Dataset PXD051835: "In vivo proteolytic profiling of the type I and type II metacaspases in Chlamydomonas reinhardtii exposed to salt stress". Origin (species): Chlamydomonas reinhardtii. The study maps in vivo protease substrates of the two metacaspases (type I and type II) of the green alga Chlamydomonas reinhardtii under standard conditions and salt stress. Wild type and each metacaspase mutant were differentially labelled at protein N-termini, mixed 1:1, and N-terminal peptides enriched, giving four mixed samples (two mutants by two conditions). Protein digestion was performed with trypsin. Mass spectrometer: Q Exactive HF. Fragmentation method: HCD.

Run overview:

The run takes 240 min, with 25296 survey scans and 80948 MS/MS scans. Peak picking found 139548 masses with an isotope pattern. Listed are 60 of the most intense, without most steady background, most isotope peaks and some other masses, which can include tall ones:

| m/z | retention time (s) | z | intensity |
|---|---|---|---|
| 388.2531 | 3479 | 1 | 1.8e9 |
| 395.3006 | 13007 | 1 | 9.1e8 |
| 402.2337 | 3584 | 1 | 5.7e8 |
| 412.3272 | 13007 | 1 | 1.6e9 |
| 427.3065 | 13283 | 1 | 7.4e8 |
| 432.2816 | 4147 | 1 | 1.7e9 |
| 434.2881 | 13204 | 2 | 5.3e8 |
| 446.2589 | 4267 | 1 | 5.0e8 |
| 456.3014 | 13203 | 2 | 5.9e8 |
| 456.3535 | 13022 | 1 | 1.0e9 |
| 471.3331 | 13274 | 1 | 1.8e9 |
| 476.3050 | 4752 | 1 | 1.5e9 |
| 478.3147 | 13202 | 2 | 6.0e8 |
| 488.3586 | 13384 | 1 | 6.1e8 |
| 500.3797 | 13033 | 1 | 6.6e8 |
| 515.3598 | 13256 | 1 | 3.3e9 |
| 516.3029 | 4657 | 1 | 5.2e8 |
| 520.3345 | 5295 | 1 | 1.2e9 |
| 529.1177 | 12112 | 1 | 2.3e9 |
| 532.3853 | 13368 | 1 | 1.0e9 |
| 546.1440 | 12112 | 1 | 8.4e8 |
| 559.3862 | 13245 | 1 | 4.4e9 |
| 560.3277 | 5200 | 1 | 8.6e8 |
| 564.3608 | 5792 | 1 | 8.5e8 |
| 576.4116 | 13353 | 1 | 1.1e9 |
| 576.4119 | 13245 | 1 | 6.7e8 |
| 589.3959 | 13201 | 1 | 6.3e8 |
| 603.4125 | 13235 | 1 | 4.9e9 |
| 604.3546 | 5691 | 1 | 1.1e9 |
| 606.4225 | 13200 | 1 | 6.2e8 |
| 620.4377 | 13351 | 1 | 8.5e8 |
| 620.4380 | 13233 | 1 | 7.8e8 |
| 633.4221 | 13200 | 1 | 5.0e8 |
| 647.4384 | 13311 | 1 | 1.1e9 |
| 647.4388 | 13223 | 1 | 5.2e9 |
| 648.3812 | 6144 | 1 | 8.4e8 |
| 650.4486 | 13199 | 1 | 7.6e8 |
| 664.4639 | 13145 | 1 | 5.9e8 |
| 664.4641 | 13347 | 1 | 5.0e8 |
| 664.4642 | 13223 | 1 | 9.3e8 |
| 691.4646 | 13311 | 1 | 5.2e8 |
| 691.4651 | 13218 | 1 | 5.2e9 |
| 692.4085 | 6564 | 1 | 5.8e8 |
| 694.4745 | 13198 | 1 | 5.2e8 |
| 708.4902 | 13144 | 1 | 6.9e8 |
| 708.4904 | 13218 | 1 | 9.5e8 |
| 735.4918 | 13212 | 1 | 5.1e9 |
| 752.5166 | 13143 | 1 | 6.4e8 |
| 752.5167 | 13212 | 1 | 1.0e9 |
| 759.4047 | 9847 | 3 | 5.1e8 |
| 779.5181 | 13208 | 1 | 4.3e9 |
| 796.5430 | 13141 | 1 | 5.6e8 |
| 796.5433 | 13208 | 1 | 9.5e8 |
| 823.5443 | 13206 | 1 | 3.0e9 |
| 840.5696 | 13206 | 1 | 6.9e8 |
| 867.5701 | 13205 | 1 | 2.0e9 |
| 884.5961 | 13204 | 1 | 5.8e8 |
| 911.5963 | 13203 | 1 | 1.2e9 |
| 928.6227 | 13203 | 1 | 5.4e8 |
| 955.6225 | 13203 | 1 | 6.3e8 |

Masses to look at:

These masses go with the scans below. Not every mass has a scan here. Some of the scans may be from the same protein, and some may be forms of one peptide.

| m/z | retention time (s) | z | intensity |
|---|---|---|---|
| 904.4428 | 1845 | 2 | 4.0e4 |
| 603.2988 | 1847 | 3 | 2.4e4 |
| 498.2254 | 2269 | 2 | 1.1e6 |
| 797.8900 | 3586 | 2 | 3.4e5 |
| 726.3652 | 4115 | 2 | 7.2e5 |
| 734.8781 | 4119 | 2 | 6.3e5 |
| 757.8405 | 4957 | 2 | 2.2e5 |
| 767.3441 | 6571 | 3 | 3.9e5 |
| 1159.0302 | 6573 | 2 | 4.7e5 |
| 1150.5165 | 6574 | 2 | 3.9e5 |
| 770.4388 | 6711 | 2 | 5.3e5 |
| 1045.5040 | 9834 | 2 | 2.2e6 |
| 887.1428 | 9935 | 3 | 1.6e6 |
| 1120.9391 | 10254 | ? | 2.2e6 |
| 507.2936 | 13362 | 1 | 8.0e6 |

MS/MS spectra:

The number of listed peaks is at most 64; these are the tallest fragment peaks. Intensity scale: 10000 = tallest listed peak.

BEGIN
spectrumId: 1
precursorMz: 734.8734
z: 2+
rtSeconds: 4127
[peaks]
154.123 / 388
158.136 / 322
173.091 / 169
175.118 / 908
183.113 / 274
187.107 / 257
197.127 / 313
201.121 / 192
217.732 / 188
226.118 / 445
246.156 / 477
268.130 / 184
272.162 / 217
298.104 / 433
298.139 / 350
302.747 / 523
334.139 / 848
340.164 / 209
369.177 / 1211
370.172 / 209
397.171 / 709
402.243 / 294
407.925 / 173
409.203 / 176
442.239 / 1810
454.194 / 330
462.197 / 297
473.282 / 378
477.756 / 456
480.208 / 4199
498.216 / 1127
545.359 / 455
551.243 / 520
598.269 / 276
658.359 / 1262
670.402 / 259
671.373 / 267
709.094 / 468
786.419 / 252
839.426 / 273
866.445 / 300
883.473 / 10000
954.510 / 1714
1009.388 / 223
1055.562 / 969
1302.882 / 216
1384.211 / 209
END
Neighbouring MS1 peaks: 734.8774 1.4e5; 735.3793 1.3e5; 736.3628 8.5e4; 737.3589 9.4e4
What each peak is: 175.12 is y1 +R | 246.16 is y2 +A | 402.24 is y4 +GV | 473.28 is y5 +A | 658.36 is y8 +GGA | 786.42 is y9 +Q | 883.47 is y10 +P | 442.24 is y10++ | 954.51 is y11 +A | 477.76 is y11++ | 1055.56 is y12 +T | 866.45 is y10-NH3 | 298.10 is b3-NH3 | 397.17 is b4-NH3 | 498.22 is b5-NH3 | 173.09 is TA internal | 183.11 is VT-H2O internal | 201.12 is VT internal | 226.12 is PQ internal | 272.16 is VTA internal
What it could be:
* QADVTAPQGGAAGVAR | almost certain, 99%

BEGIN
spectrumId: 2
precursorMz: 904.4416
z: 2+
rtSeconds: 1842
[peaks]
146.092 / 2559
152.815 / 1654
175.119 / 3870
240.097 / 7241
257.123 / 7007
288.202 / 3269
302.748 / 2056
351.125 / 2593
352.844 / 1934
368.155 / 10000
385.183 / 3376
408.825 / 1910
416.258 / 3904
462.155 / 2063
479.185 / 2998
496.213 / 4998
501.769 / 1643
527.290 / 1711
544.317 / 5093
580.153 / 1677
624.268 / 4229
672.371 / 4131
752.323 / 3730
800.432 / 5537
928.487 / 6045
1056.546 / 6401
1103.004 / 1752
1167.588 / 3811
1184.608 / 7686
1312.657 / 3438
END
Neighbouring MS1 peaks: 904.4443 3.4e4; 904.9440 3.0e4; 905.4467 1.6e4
What each peak is: 175.12 is y1 +R | 288.20 is y2 +L | 416.26 is y3 +Q | 544.32 is y4 +Q | 672.37 is y5 +Q | 800.43 is y6 +Q | 928.49 is y7 +Q | 1056.55 is y8 +Q | 1184.61 is y9 +Q | 1312.66 is y10 +Q | 240.10 is b2 +(-17.03)-QQ | 368.16 is b3 +Q | 496.21 is b4 +Q | 624.27 is b5 +Q | 752.32 is b6 +Q | 527.29 is y4-NH3 | 1167.59 is y9-NH3 | 351.13 is b3-NH3 | 479.19 is b4-NH3 | 257.12 is QQ internal | 385.18 is QQQ internal
What it could be:
* (-17.03)-QQQQQQQQQQQQLR | almost certain, 99%

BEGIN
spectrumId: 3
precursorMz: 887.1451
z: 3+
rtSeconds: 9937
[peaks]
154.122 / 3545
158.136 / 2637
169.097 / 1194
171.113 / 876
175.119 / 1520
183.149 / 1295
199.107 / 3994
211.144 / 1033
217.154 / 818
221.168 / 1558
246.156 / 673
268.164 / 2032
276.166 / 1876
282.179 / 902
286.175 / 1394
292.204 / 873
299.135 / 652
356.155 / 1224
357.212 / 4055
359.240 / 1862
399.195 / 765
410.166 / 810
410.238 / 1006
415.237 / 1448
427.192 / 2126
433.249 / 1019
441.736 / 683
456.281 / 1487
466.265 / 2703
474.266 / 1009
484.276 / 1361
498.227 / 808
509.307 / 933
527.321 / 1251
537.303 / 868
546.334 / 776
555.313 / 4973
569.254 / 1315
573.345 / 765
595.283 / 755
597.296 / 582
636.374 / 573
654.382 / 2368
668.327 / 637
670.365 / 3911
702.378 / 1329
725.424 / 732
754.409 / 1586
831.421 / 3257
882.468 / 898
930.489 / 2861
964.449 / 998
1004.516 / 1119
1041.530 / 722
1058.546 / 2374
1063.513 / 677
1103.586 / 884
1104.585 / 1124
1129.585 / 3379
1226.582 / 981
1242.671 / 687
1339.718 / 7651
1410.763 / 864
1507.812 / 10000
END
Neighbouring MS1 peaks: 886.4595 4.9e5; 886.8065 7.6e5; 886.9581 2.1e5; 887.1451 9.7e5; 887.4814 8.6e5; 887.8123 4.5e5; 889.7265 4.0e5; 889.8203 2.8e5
What each peak is: 175.12 is y1 +R | 1058.55 is y10 | 1129.59 is y11 +A | 1242.67 is y12 +I | 1339.72 is y13 +P | 670.37 is y13++ | 1410.76 is y14 +A | 1507.81 is y15 +P | 754.41 is y15++ | 169.10 is b2 +PA | 1041.53 is y10-NH3 | 268.16 is IAT-H2O internal | 282.18 is API internal | 286.18 is IAT internal
What it could be:
* PAPASAPPPPPATPAPIATPADLDASLR | about even, 50%
* PAPASAPPPPPATPAIPATPADLDASLR | less likely, 10%
The peaks leave doubt about the order of one residue pair.

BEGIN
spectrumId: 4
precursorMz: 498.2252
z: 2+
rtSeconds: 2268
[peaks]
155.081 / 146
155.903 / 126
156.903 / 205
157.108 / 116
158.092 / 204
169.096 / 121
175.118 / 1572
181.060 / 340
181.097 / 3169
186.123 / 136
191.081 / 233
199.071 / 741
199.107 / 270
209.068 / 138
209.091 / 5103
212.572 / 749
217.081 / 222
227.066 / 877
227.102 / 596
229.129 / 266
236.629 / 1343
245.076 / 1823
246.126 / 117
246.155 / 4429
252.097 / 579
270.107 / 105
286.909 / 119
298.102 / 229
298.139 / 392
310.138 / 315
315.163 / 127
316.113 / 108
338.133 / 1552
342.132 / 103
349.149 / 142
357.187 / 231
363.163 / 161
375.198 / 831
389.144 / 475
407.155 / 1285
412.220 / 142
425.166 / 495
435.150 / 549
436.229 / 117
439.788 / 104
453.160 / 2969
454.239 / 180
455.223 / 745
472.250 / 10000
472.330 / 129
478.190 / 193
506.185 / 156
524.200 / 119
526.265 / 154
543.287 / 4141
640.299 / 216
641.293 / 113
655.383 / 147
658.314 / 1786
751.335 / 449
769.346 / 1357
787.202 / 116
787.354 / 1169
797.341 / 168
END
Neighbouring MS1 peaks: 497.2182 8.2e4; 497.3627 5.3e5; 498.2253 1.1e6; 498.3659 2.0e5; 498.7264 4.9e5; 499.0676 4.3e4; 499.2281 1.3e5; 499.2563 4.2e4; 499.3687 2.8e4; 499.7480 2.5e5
What each peak is: 175.12 is y1 +R | 246.16 is y2 +A | 375.20 is y3 +E | 472.25 is y4 +P | 236.63 is y4++ | 543.29 is y5 +A | 658.31 is y6 +D | 787.35 is y7 +E | 209.09 is b2 +(-17.03)-QP | 338.13 is b3 +E | 453.16 is b4 +D | 524.20 is b5 +A | 157.11 is y1-H2O | 158.09 is y1-NH3 | 229.13 is y2-NH3 | 357.19 is y3-H2O | 454.24 is y4-H2O | 455.22 is y4-NH3 | 526.27 is y5-NH3 | 640.30 is y6-H2O | 641.29 is y6-NH3 | 769.35 is y7-H2O | 191.08 is b2-H2O | 435.15 is b4-H2O | 506.19 is b5-H2O | 181.10 is a2 | 310.14 is a3 | 425.17 is a4 | 169.10 is AP internal | 199.11 is PE-CO internal | 217.08 is ED-CO internal | 227.07 is ED-H2O internal | 227.10 is PE internal | 245.08 is ED internal | 298.10 is EDA-H2O internal | 298.14 is APE internal | 316.11 is EDA internal
What it could be:
* (-17.03)-QPEDAPEAR | almost certain, 99%

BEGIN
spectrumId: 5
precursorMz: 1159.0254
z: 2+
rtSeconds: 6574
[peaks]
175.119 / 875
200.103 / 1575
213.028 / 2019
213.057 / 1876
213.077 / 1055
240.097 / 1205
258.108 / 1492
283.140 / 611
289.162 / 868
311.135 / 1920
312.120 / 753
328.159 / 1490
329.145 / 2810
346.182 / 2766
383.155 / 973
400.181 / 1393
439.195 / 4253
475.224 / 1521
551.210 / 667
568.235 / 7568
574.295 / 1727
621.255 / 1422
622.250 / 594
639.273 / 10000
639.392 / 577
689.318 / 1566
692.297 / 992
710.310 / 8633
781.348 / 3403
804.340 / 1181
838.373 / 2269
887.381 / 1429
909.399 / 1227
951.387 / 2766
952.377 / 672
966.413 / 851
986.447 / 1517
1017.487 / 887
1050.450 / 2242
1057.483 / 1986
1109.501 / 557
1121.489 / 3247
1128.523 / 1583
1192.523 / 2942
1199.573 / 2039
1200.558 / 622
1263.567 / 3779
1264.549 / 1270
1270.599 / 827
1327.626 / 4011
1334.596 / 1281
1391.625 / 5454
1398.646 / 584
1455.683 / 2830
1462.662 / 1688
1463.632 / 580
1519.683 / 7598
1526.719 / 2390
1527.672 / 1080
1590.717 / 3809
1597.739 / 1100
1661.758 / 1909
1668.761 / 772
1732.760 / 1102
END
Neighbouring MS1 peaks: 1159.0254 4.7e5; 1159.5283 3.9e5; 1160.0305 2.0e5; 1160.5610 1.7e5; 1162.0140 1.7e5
What each peak is: 175.12 is y1 +R | 289.16 is y3 +GG | 346.18 is y4 +G | 475.22 is y5 +E | 574.30 is y6 +V | 689.32 is y7 +D | 804.34 is y8 +D | 951.39 is y9 +M(+15.99) | 1050.45 is y10 +V | 1121.49 is y11 +A | 1192.52 is y12 +A | 1263.57 is y13 +A | 1334.60 is y14 +A | 1391.63 is y15 +G | 1462.66 is y16 +A | 1519.68 is y17 +G | 1590.72 is y18 +A | 1661.76 is y19 +A | 328.16 is b3 +QQA | 887.38 is y9-CH4SO | 1057.48 is y11-CH4SO | 1128.52 is y12-CH4SO | 1270.60 is y14-CH4SO | 1327.63 is y15-CH4SO | 1455.68 is y17-CH4SO | 1526.72 is y18-CH4SO | 986.45 is y22-H2O++ | 240.10 is b2-NH3 | 311.14 is b3-NH3 | 439.20 is b4-NH3 | 568.24 is b5-NH3 | 639.27 is b6-NH3 | 710.31 is b7-NH3 | 781.35 is b8-NH3 | 838.37 is b9-NH3 | 909.40 is b10-NH3 | 966.41 is b11-NH3 | 200.10 is QA internal | 258.11 is QE internal | 329.15 is AQE internal | 400.18 is AQEA internal
What it could be:
* QQAQEAAAGAGAAAAVM(+15.99)DDVEGGGR | almost certain, 99%

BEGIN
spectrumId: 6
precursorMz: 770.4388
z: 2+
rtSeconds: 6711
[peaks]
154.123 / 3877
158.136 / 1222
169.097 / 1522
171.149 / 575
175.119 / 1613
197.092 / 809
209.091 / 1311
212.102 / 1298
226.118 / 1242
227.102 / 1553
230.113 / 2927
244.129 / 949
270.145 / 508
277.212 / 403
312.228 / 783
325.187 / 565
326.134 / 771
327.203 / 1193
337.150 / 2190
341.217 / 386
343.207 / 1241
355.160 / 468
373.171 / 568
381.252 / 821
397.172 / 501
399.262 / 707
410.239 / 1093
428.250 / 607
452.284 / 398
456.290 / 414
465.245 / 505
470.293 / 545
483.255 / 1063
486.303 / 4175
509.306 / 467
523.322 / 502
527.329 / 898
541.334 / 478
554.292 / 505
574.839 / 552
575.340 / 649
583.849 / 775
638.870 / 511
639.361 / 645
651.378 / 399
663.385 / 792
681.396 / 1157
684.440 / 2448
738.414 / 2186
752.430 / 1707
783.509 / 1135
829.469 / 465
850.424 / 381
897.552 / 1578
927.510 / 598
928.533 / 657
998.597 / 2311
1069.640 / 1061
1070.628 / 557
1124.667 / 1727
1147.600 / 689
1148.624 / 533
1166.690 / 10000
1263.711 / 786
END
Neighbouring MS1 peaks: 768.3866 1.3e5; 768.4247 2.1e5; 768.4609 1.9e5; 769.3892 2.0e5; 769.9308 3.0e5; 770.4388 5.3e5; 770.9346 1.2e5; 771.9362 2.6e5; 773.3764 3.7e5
What each peak is: none made
What it could be: none found

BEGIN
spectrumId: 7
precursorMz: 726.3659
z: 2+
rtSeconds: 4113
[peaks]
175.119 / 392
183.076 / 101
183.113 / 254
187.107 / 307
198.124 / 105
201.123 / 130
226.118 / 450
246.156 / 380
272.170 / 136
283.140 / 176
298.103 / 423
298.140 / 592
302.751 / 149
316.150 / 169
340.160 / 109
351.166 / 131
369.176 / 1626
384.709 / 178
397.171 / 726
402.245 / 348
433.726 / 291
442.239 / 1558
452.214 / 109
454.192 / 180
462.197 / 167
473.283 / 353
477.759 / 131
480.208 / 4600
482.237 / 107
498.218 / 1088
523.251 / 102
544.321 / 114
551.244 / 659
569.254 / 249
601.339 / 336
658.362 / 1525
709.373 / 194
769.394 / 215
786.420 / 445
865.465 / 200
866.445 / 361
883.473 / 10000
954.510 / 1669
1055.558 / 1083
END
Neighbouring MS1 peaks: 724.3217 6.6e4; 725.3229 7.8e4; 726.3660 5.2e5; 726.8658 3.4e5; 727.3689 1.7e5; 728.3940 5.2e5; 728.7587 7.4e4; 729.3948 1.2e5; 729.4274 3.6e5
Relative to scan 1, the neutral mass is about 17.01 Da lighter. Shared peaks include scan 1's y5, y8, y9, y10, y10++, y11, y11++ and y12.
What each peak is: 175.12 is y1 +R | 246.16 is y2 +A | 402.25 is y4 +GV | 473.28 is y5 +A | 544.32 is y6 +A | 601.34 is y7 +G | 658.36 is y8 +G | 786.42 is y9 +Q | 883.47 is y10 +P | 442.24 is y10++ | 954.51 is y11 +A | 477.76 is y11++ | 1055.56 is y12 +T | 183.08 is b2 +(-17.03)-QA | 298.10 is b3 +D | 397.17 is b4 +V | 498.22 is b5 +T | 569.25 is b6 +A | 769.39 is y9-NH3 | 866.45 is y10-NH3 | 433.73 is y10-NH3++ | 480.21 is b5-H2O | 551.24 is b6-H2O | 369.18 is a4 | 183.11 is VT-H2O internal | 198.12 is PQ-CO internal | 201.12 is VT internal | 226.12 is PQ internal | 283.14 is PQG internal | 298.14 is DVT-H2O internal | 316.15 is DVT internal | 340.16 is PQGG internal | 482.24 is PQGGAA internal
What it could be:
* (-17.03)-QADVTAPQGGAAGVAR | almost certain, 99%

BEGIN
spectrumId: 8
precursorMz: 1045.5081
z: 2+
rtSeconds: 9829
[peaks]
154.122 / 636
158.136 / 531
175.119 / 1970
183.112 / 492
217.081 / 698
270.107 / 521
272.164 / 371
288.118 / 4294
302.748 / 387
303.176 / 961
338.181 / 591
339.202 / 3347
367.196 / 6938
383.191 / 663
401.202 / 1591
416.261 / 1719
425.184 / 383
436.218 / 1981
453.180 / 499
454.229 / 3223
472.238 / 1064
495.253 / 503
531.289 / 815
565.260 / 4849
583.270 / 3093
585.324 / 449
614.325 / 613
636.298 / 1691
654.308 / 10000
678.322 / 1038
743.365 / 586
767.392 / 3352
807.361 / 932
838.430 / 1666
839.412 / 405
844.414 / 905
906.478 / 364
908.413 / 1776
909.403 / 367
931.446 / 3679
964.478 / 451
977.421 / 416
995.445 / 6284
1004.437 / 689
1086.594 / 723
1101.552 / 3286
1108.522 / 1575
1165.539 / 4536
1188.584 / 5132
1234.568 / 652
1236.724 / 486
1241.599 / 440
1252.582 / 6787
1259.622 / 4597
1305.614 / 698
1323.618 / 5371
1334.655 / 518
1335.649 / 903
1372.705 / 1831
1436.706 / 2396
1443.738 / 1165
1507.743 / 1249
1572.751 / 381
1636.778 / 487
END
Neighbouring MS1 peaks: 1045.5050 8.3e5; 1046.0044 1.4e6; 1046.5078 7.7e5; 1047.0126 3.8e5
What each peak is: 175.12 is y1 +R | 303.18 is y2 +Q | 416.26 is y3 +L | 531.29 is y4 +D | 678.32 is y5 +M(+15.99) | 807.36 is y6 +E | 908.41 is y7 +T | 995.45 is y8 +S | 1108.52 is y9 +I | 1165.54 is y10 +G | 1252.58 is y11 +S | 1323.62 is y12 +A | 1436.71 is y13 +L | 1507.74 is y14 +A | 1636.78 is y15 +E | 367.20 is b4 | 454.23 is b5 +S | 583.27 is b6 +E | 654.31 is b7 +A | 767.39 is b8 +L | 838.43 is b9 +A | 614.33 is y5-CH4SO | 743.37 is y6-CH4SO | 844.41 is y7-CH4SO | 931.45 is y8-CH4SO | 1101.55 is y10-CH4SO | 1188.58 is y11-CH4SO | 1234.57 is y11-H2O | 1259.62 is y12-CH4SO | 1305.61 is y12-H2O | 1372.71 is y13-CH4SO | 1443.74 is y14-CH4SO | 436.22 is b5-H2O | 565.26 is b6-H2O | 636.30 is b7-H2O | 964.48 is b11-H2O | 339.20 is a4 | 217.08 is SE internal | 270.11 is SEA-H2O internal | 288.12 is SEA internal | 401.20 is ALSE internal
What it could be:
* (-17.03)-QAALSEALASGISTEM(+15.99)DLQR | almost certain, 99%

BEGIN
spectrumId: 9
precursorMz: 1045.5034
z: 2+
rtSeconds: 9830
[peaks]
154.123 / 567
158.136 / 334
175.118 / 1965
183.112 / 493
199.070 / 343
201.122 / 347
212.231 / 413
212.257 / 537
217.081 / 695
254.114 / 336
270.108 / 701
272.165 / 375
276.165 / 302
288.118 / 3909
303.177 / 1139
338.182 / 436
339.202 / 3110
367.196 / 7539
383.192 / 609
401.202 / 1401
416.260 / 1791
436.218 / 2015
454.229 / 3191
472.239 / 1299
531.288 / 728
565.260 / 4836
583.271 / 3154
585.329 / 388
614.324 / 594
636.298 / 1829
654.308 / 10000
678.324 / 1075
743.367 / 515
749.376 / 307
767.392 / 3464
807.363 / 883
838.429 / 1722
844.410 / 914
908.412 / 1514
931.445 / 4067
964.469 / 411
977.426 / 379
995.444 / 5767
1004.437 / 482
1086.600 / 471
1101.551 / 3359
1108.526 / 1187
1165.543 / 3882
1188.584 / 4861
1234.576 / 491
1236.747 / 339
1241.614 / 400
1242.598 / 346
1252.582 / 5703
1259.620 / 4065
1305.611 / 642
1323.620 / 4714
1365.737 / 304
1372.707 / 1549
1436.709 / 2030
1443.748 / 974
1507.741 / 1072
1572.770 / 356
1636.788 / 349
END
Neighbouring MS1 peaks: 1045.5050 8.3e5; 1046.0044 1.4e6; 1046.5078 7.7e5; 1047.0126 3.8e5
The same precursor as scan 8 and at about the same time. The peaks in common include scan 8's y8, y9, y10, y11, y12, y13, y14 and y15.
What each peak is: 175.12 is y1 +R | 303.18 is y2 +Q | 416.26 is y3 +L | 531.29 is y4 +D | 678.32 is y5 +M(+15.99) | 807.36 is y6 +E | 908.41 is y7 +T | 995.44 is y8 +S | 1108.53 is y9 +I | 1165.54 is y10 +G | 1252.58 is y11 +S | 1323.62 is y12 +A | 1436.71 is y13 +L | 1507.74 is y14 +A | 1636.79 is y15 +E | 254.11 is b3 +(-17.03)-QAA | 367.20 is b4 +L | 454.23 is b5 +S | 583.27 is b6 +E | 654.31 is b7 +A | 767.39 is b8 +L | 838.43 is b9 +A | 614.32 is y5-CH4SO | 743.37 is y6-CH4SO | 844.41 is y7-CH4SO | 931.45 is y8-CH4SO | 977.43 is y8-H2O | 1101.55 is y10-CH4SO | 1188.58 is y11-CH4SO | 1234.58 is y11-H2O | 1259.62 is y12-CH4SO | 1305.61 is y12-H2O | 1372.71 is y13-CH4SO | 1443.75 is y14-CH4SO | 436.22 is b5-H2O | 565.26 is b6-H2O | 636.30 is b7-H2O | 749.38 is b8-H2O | 964.47 is b11-H2O | 339.20 is a4 | 183.11 is LS-H2O internal | 199.07 is SE-H2O internal | 201.12 is LS internal | 217.08 is SE internal | 270.11 is SEA-H2O internal | 288.12 is SEA internal | 401.20 is ALSE internal
What it could be:
* (-17.03)-QAALSEALASGISTEM(+15.99)DLQR | almost certain, 99%

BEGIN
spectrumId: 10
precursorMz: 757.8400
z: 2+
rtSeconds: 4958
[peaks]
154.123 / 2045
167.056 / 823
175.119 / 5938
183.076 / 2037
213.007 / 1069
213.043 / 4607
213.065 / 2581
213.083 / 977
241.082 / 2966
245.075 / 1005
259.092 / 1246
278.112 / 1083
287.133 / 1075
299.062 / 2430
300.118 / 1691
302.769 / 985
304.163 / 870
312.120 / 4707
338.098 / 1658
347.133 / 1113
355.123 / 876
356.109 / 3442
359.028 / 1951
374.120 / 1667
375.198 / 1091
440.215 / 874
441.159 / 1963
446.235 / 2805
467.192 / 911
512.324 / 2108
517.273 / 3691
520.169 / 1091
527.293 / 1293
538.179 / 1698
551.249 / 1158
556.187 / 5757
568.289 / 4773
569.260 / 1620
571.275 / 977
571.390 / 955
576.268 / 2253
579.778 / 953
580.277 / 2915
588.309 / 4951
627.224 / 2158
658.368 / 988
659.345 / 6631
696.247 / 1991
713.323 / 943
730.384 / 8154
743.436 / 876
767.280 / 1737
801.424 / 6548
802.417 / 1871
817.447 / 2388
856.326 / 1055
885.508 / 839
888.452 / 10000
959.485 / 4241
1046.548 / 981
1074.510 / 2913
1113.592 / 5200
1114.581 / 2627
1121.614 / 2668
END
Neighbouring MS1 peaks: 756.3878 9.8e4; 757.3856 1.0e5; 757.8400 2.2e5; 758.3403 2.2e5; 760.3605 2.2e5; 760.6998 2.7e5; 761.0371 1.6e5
What each peak is: 175.12 is y1 +R | 304.16 is y2 +E | 375.20 is y3 +A | 446.24 is y4 +A | 517.27 is y5 +A | 588.31 is y6 +A | 659.35 is y7 +A | 730.38 is y8 +A | 801.42 is y9 +A | 888.45 is y10 +S | 959.49 is y11 +A | 1074.51 is y12 +D | 183.08 is b2 +(-17.03)-QA | 312.12 is b3 +E | 441.16 is b4 +E | 556.19 is b5 +D | 627.22 is b6 +A | 856.33 is b9 +SAA | 287.13 is y2-NH3 | 571.28 is y6-NH3 | 538.18 is b5-H2O | 696.25 is b7-H2O | 767.28 is b8-H2O | 241.08 is EE-H2O internal | 245.08 is ED internal | 259.09 is EE internal | 356.11 is EED-H2O internal | 374.12 is EED internal
What it could be:
* (-17.03)-QAEEDASAAAAAAAER | almost certain, 99%

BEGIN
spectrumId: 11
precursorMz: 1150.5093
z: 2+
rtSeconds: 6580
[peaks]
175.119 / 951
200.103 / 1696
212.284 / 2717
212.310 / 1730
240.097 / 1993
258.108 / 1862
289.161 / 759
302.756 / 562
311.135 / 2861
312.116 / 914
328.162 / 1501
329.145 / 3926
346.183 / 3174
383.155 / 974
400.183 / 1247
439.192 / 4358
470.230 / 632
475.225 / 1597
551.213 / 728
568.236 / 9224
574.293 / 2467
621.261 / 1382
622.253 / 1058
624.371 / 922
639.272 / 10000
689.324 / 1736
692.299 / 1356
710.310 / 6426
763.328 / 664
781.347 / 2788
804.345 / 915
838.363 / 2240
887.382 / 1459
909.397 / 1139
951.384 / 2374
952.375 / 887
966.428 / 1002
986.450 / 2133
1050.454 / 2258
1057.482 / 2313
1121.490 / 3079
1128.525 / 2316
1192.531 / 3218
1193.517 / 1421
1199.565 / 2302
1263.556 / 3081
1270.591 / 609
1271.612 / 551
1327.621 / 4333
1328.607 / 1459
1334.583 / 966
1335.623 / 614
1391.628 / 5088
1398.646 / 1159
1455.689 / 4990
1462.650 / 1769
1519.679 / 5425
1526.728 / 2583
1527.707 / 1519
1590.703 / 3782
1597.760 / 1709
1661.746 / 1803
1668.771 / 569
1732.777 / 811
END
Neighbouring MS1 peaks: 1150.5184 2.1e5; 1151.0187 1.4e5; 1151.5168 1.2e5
Against scan 5, this peptide measures about 17.03 Da lighter. Shared peaks include scan 5's y12, y13, y14, y15, y16, y17, y18 and y19. Moved by the same mass: that scan's b3 to 311.14.
What each peak is: 175.12 is y1 +R | 289.16 is y3 +GG | 346.18 is y4 +G | 475.23 is y5 +E | 574.29 is y6 +V | 689.32 is y7 +D | 804.35 is y8 +D | 951.38 is y9 +M(+15.99) | 1050.45 is y10 +V | 1121.49 is y11 +A | 1192.53 is y12 +A | 1263.56 is y13 +A | 1334.58 is y14 +A | 1391.63 is y15 +G | 1462.65 is y16 +A | 1519.68 is y17 +G | 1590.70 is y18 +A | 1661.75 is y19 +A | 1732.78 is y20 +A | 240.10 is b2 +(-17.03)-QQ | 311.14 is b3 +A | 439.19 is b4 +Q | 568.24 is b5 +E | 639.27 is b6 +A | 710.31 is b7 +A | 781.35 is b8 +A | 838.36 is b9 +G | 909.40 is b10 +A | 966.43 is b11 +G | 887.38 is y9-CH4SO | 1128.53 is y12-CH4SO | 1199.57 is y13-CH4SO | 1327.62 is y15-CH4SO | 1455.69 is y17-CH4SO | 1597.76 is y19-CH4SO | 986.45 is y22-H2O++ | 551.21 is b5-NH3 | 621.26 is b6-H2O | 622.25 is b6-NH3 | 692.30 is b7-H2O | 763.33 is b8-H2O | 200.10 is QA internal | 258.11 is QE internal | 328.16 is QAQ internal | 329.15 is AQE internal | 400.18 is AQEA internal
What it could be:
* (-17.03)-QQAQEAAAGAGAAAAVM(+15.99)DDVEGGGR | almost certain, 99%

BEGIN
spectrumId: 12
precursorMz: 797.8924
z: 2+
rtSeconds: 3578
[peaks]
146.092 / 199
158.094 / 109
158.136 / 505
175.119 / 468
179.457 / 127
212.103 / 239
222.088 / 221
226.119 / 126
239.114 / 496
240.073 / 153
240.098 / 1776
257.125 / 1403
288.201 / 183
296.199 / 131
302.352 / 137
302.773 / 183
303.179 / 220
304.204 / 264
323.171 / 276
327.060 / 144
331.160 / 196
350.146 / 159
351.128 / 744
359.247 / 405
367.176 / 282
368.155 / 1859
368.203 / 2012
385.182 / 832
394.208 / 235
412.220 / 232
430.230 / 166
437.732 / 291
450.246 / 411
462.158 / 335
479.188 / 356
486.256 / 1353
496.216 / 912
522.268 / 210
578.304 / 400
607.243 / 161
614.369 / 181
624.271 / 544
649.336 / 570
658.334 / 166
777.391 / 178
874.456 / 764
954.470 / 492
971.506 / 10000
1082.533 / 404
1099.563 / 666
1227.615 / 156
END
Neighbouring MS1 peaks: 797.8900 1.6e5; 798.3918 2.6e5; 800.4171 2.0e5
What each peak is: 175.12 is y1 +R | 303.18 is y2 +Q | 450.25 is y3 +F | 578.30 is y4 +Q | 649.34 is y5 +A | 777.39 is y6 +Q | 874.46 is y7 +P | 437.73 is y7++ | 971.51 is y8 +P | 486.26 is y8++ | 1099.56 is y9 +Q | 1227.62 is y10 +Q | 240.10 is b2 +(-17.03)-QQ | 368.16 is b3 +Q | 496.22 is b4 +Q | 624.27 is b5 +Q | 158.09 is y1-NH3 | 954.47 is y8-NH3 | 1082.53 is y9-NH3 | 222.09 is b2-H2O | 350.15 is b3-H2O | 351.13 is b3-NH3 | 479.19 is b4-NH3 | 607.24 is b5-NH3 | 212.10 is a2 | 226.12 is QP internal | 257.13 is QQ internal | 323.17 is QPP internal | 385.18 is QQQ internal | 394.21 is PPQA internal | 522.27 is PPQAQ internal
What it could be:
* (-17.03)-QQQQQPPQAQFQR | almost certain, 99%

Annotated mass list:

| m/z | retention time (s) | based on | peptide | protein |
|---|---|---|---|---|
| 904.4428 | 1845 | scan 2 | (-17.03)-QQQQQQQQQQQQLR | Anaphase-promoting complex subunit 4 WD40 domain-containing protein (A0A2K3CSE3) |
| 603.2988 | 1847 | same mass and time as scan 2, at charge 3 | (-17.03)-QQQQQQQQQQQQLR | Anaphase-promoting complex subunit 4 WD40 domain-containing protein (A0A2K3CSE3) |
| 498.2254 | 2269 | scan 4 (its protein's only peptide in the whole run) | (-17.03)-QPEDAPEAR | DNA replication licensing factor MCM6 (A0A2K3DXM2) (rests on one peptide) |
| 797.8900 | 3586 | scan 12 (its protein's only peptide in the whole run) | (-17.03)-QQQQQPPQAQFQR | Uncharacterized protein (A0A2K3CZI8) (rests on one peptide) |
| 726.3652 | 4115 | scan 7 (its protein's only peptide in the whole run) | (-17.03)-QADVTAPQGGAAGVAR | VASt domain-containing protein (A0A2K3CQX9) (rests on one peptide) |
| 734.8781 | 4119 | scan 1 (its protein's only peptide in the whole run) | QADVTAPQGGAAGVAR | VASt domain-containing protein (A0A2K3CQX9) (rests on one peptide) |
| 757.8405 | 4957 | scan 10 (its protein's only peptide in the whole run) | (-17.03)-QAEEDASAAAAAAAER | Uncharacterized protein (A0A2K3DCV1) (rests on one peptide) |
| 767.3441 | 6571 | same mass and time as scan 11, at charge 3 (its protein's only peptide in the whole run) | (-17.03)-QQAQEAAAGAGAAAAVM(+15.99)DDVEGGGR | Uncharacterized protein (A0A2K3D6E0) (rests on one peptide) |
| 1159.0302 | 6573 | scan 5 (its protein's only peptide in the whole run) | QQAQEAAAGAGAAAAVM(+15.99)DDVEGGGR | Uncharacterized protein (A0A2K3D6E0) (rests on one peptide) |
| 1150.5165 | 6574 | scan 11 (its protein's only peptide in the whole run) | (-17.03)-QQAQEAAAGAGAAAAVM(+15.99)DDVEGGGR | Uncharacterized protein (A0A2K3D6E0) (rests on one peptide) |
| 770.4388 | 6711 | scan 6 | no label | - |
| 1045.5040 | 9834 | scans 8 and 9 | (-17.03)-QAALSEALASGISTEM(+15.99)DLQR | IFT81 |
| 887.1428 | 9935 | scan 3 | PAPASAPPPPPATPAPIATPADLDASLR (uncertain) | - |
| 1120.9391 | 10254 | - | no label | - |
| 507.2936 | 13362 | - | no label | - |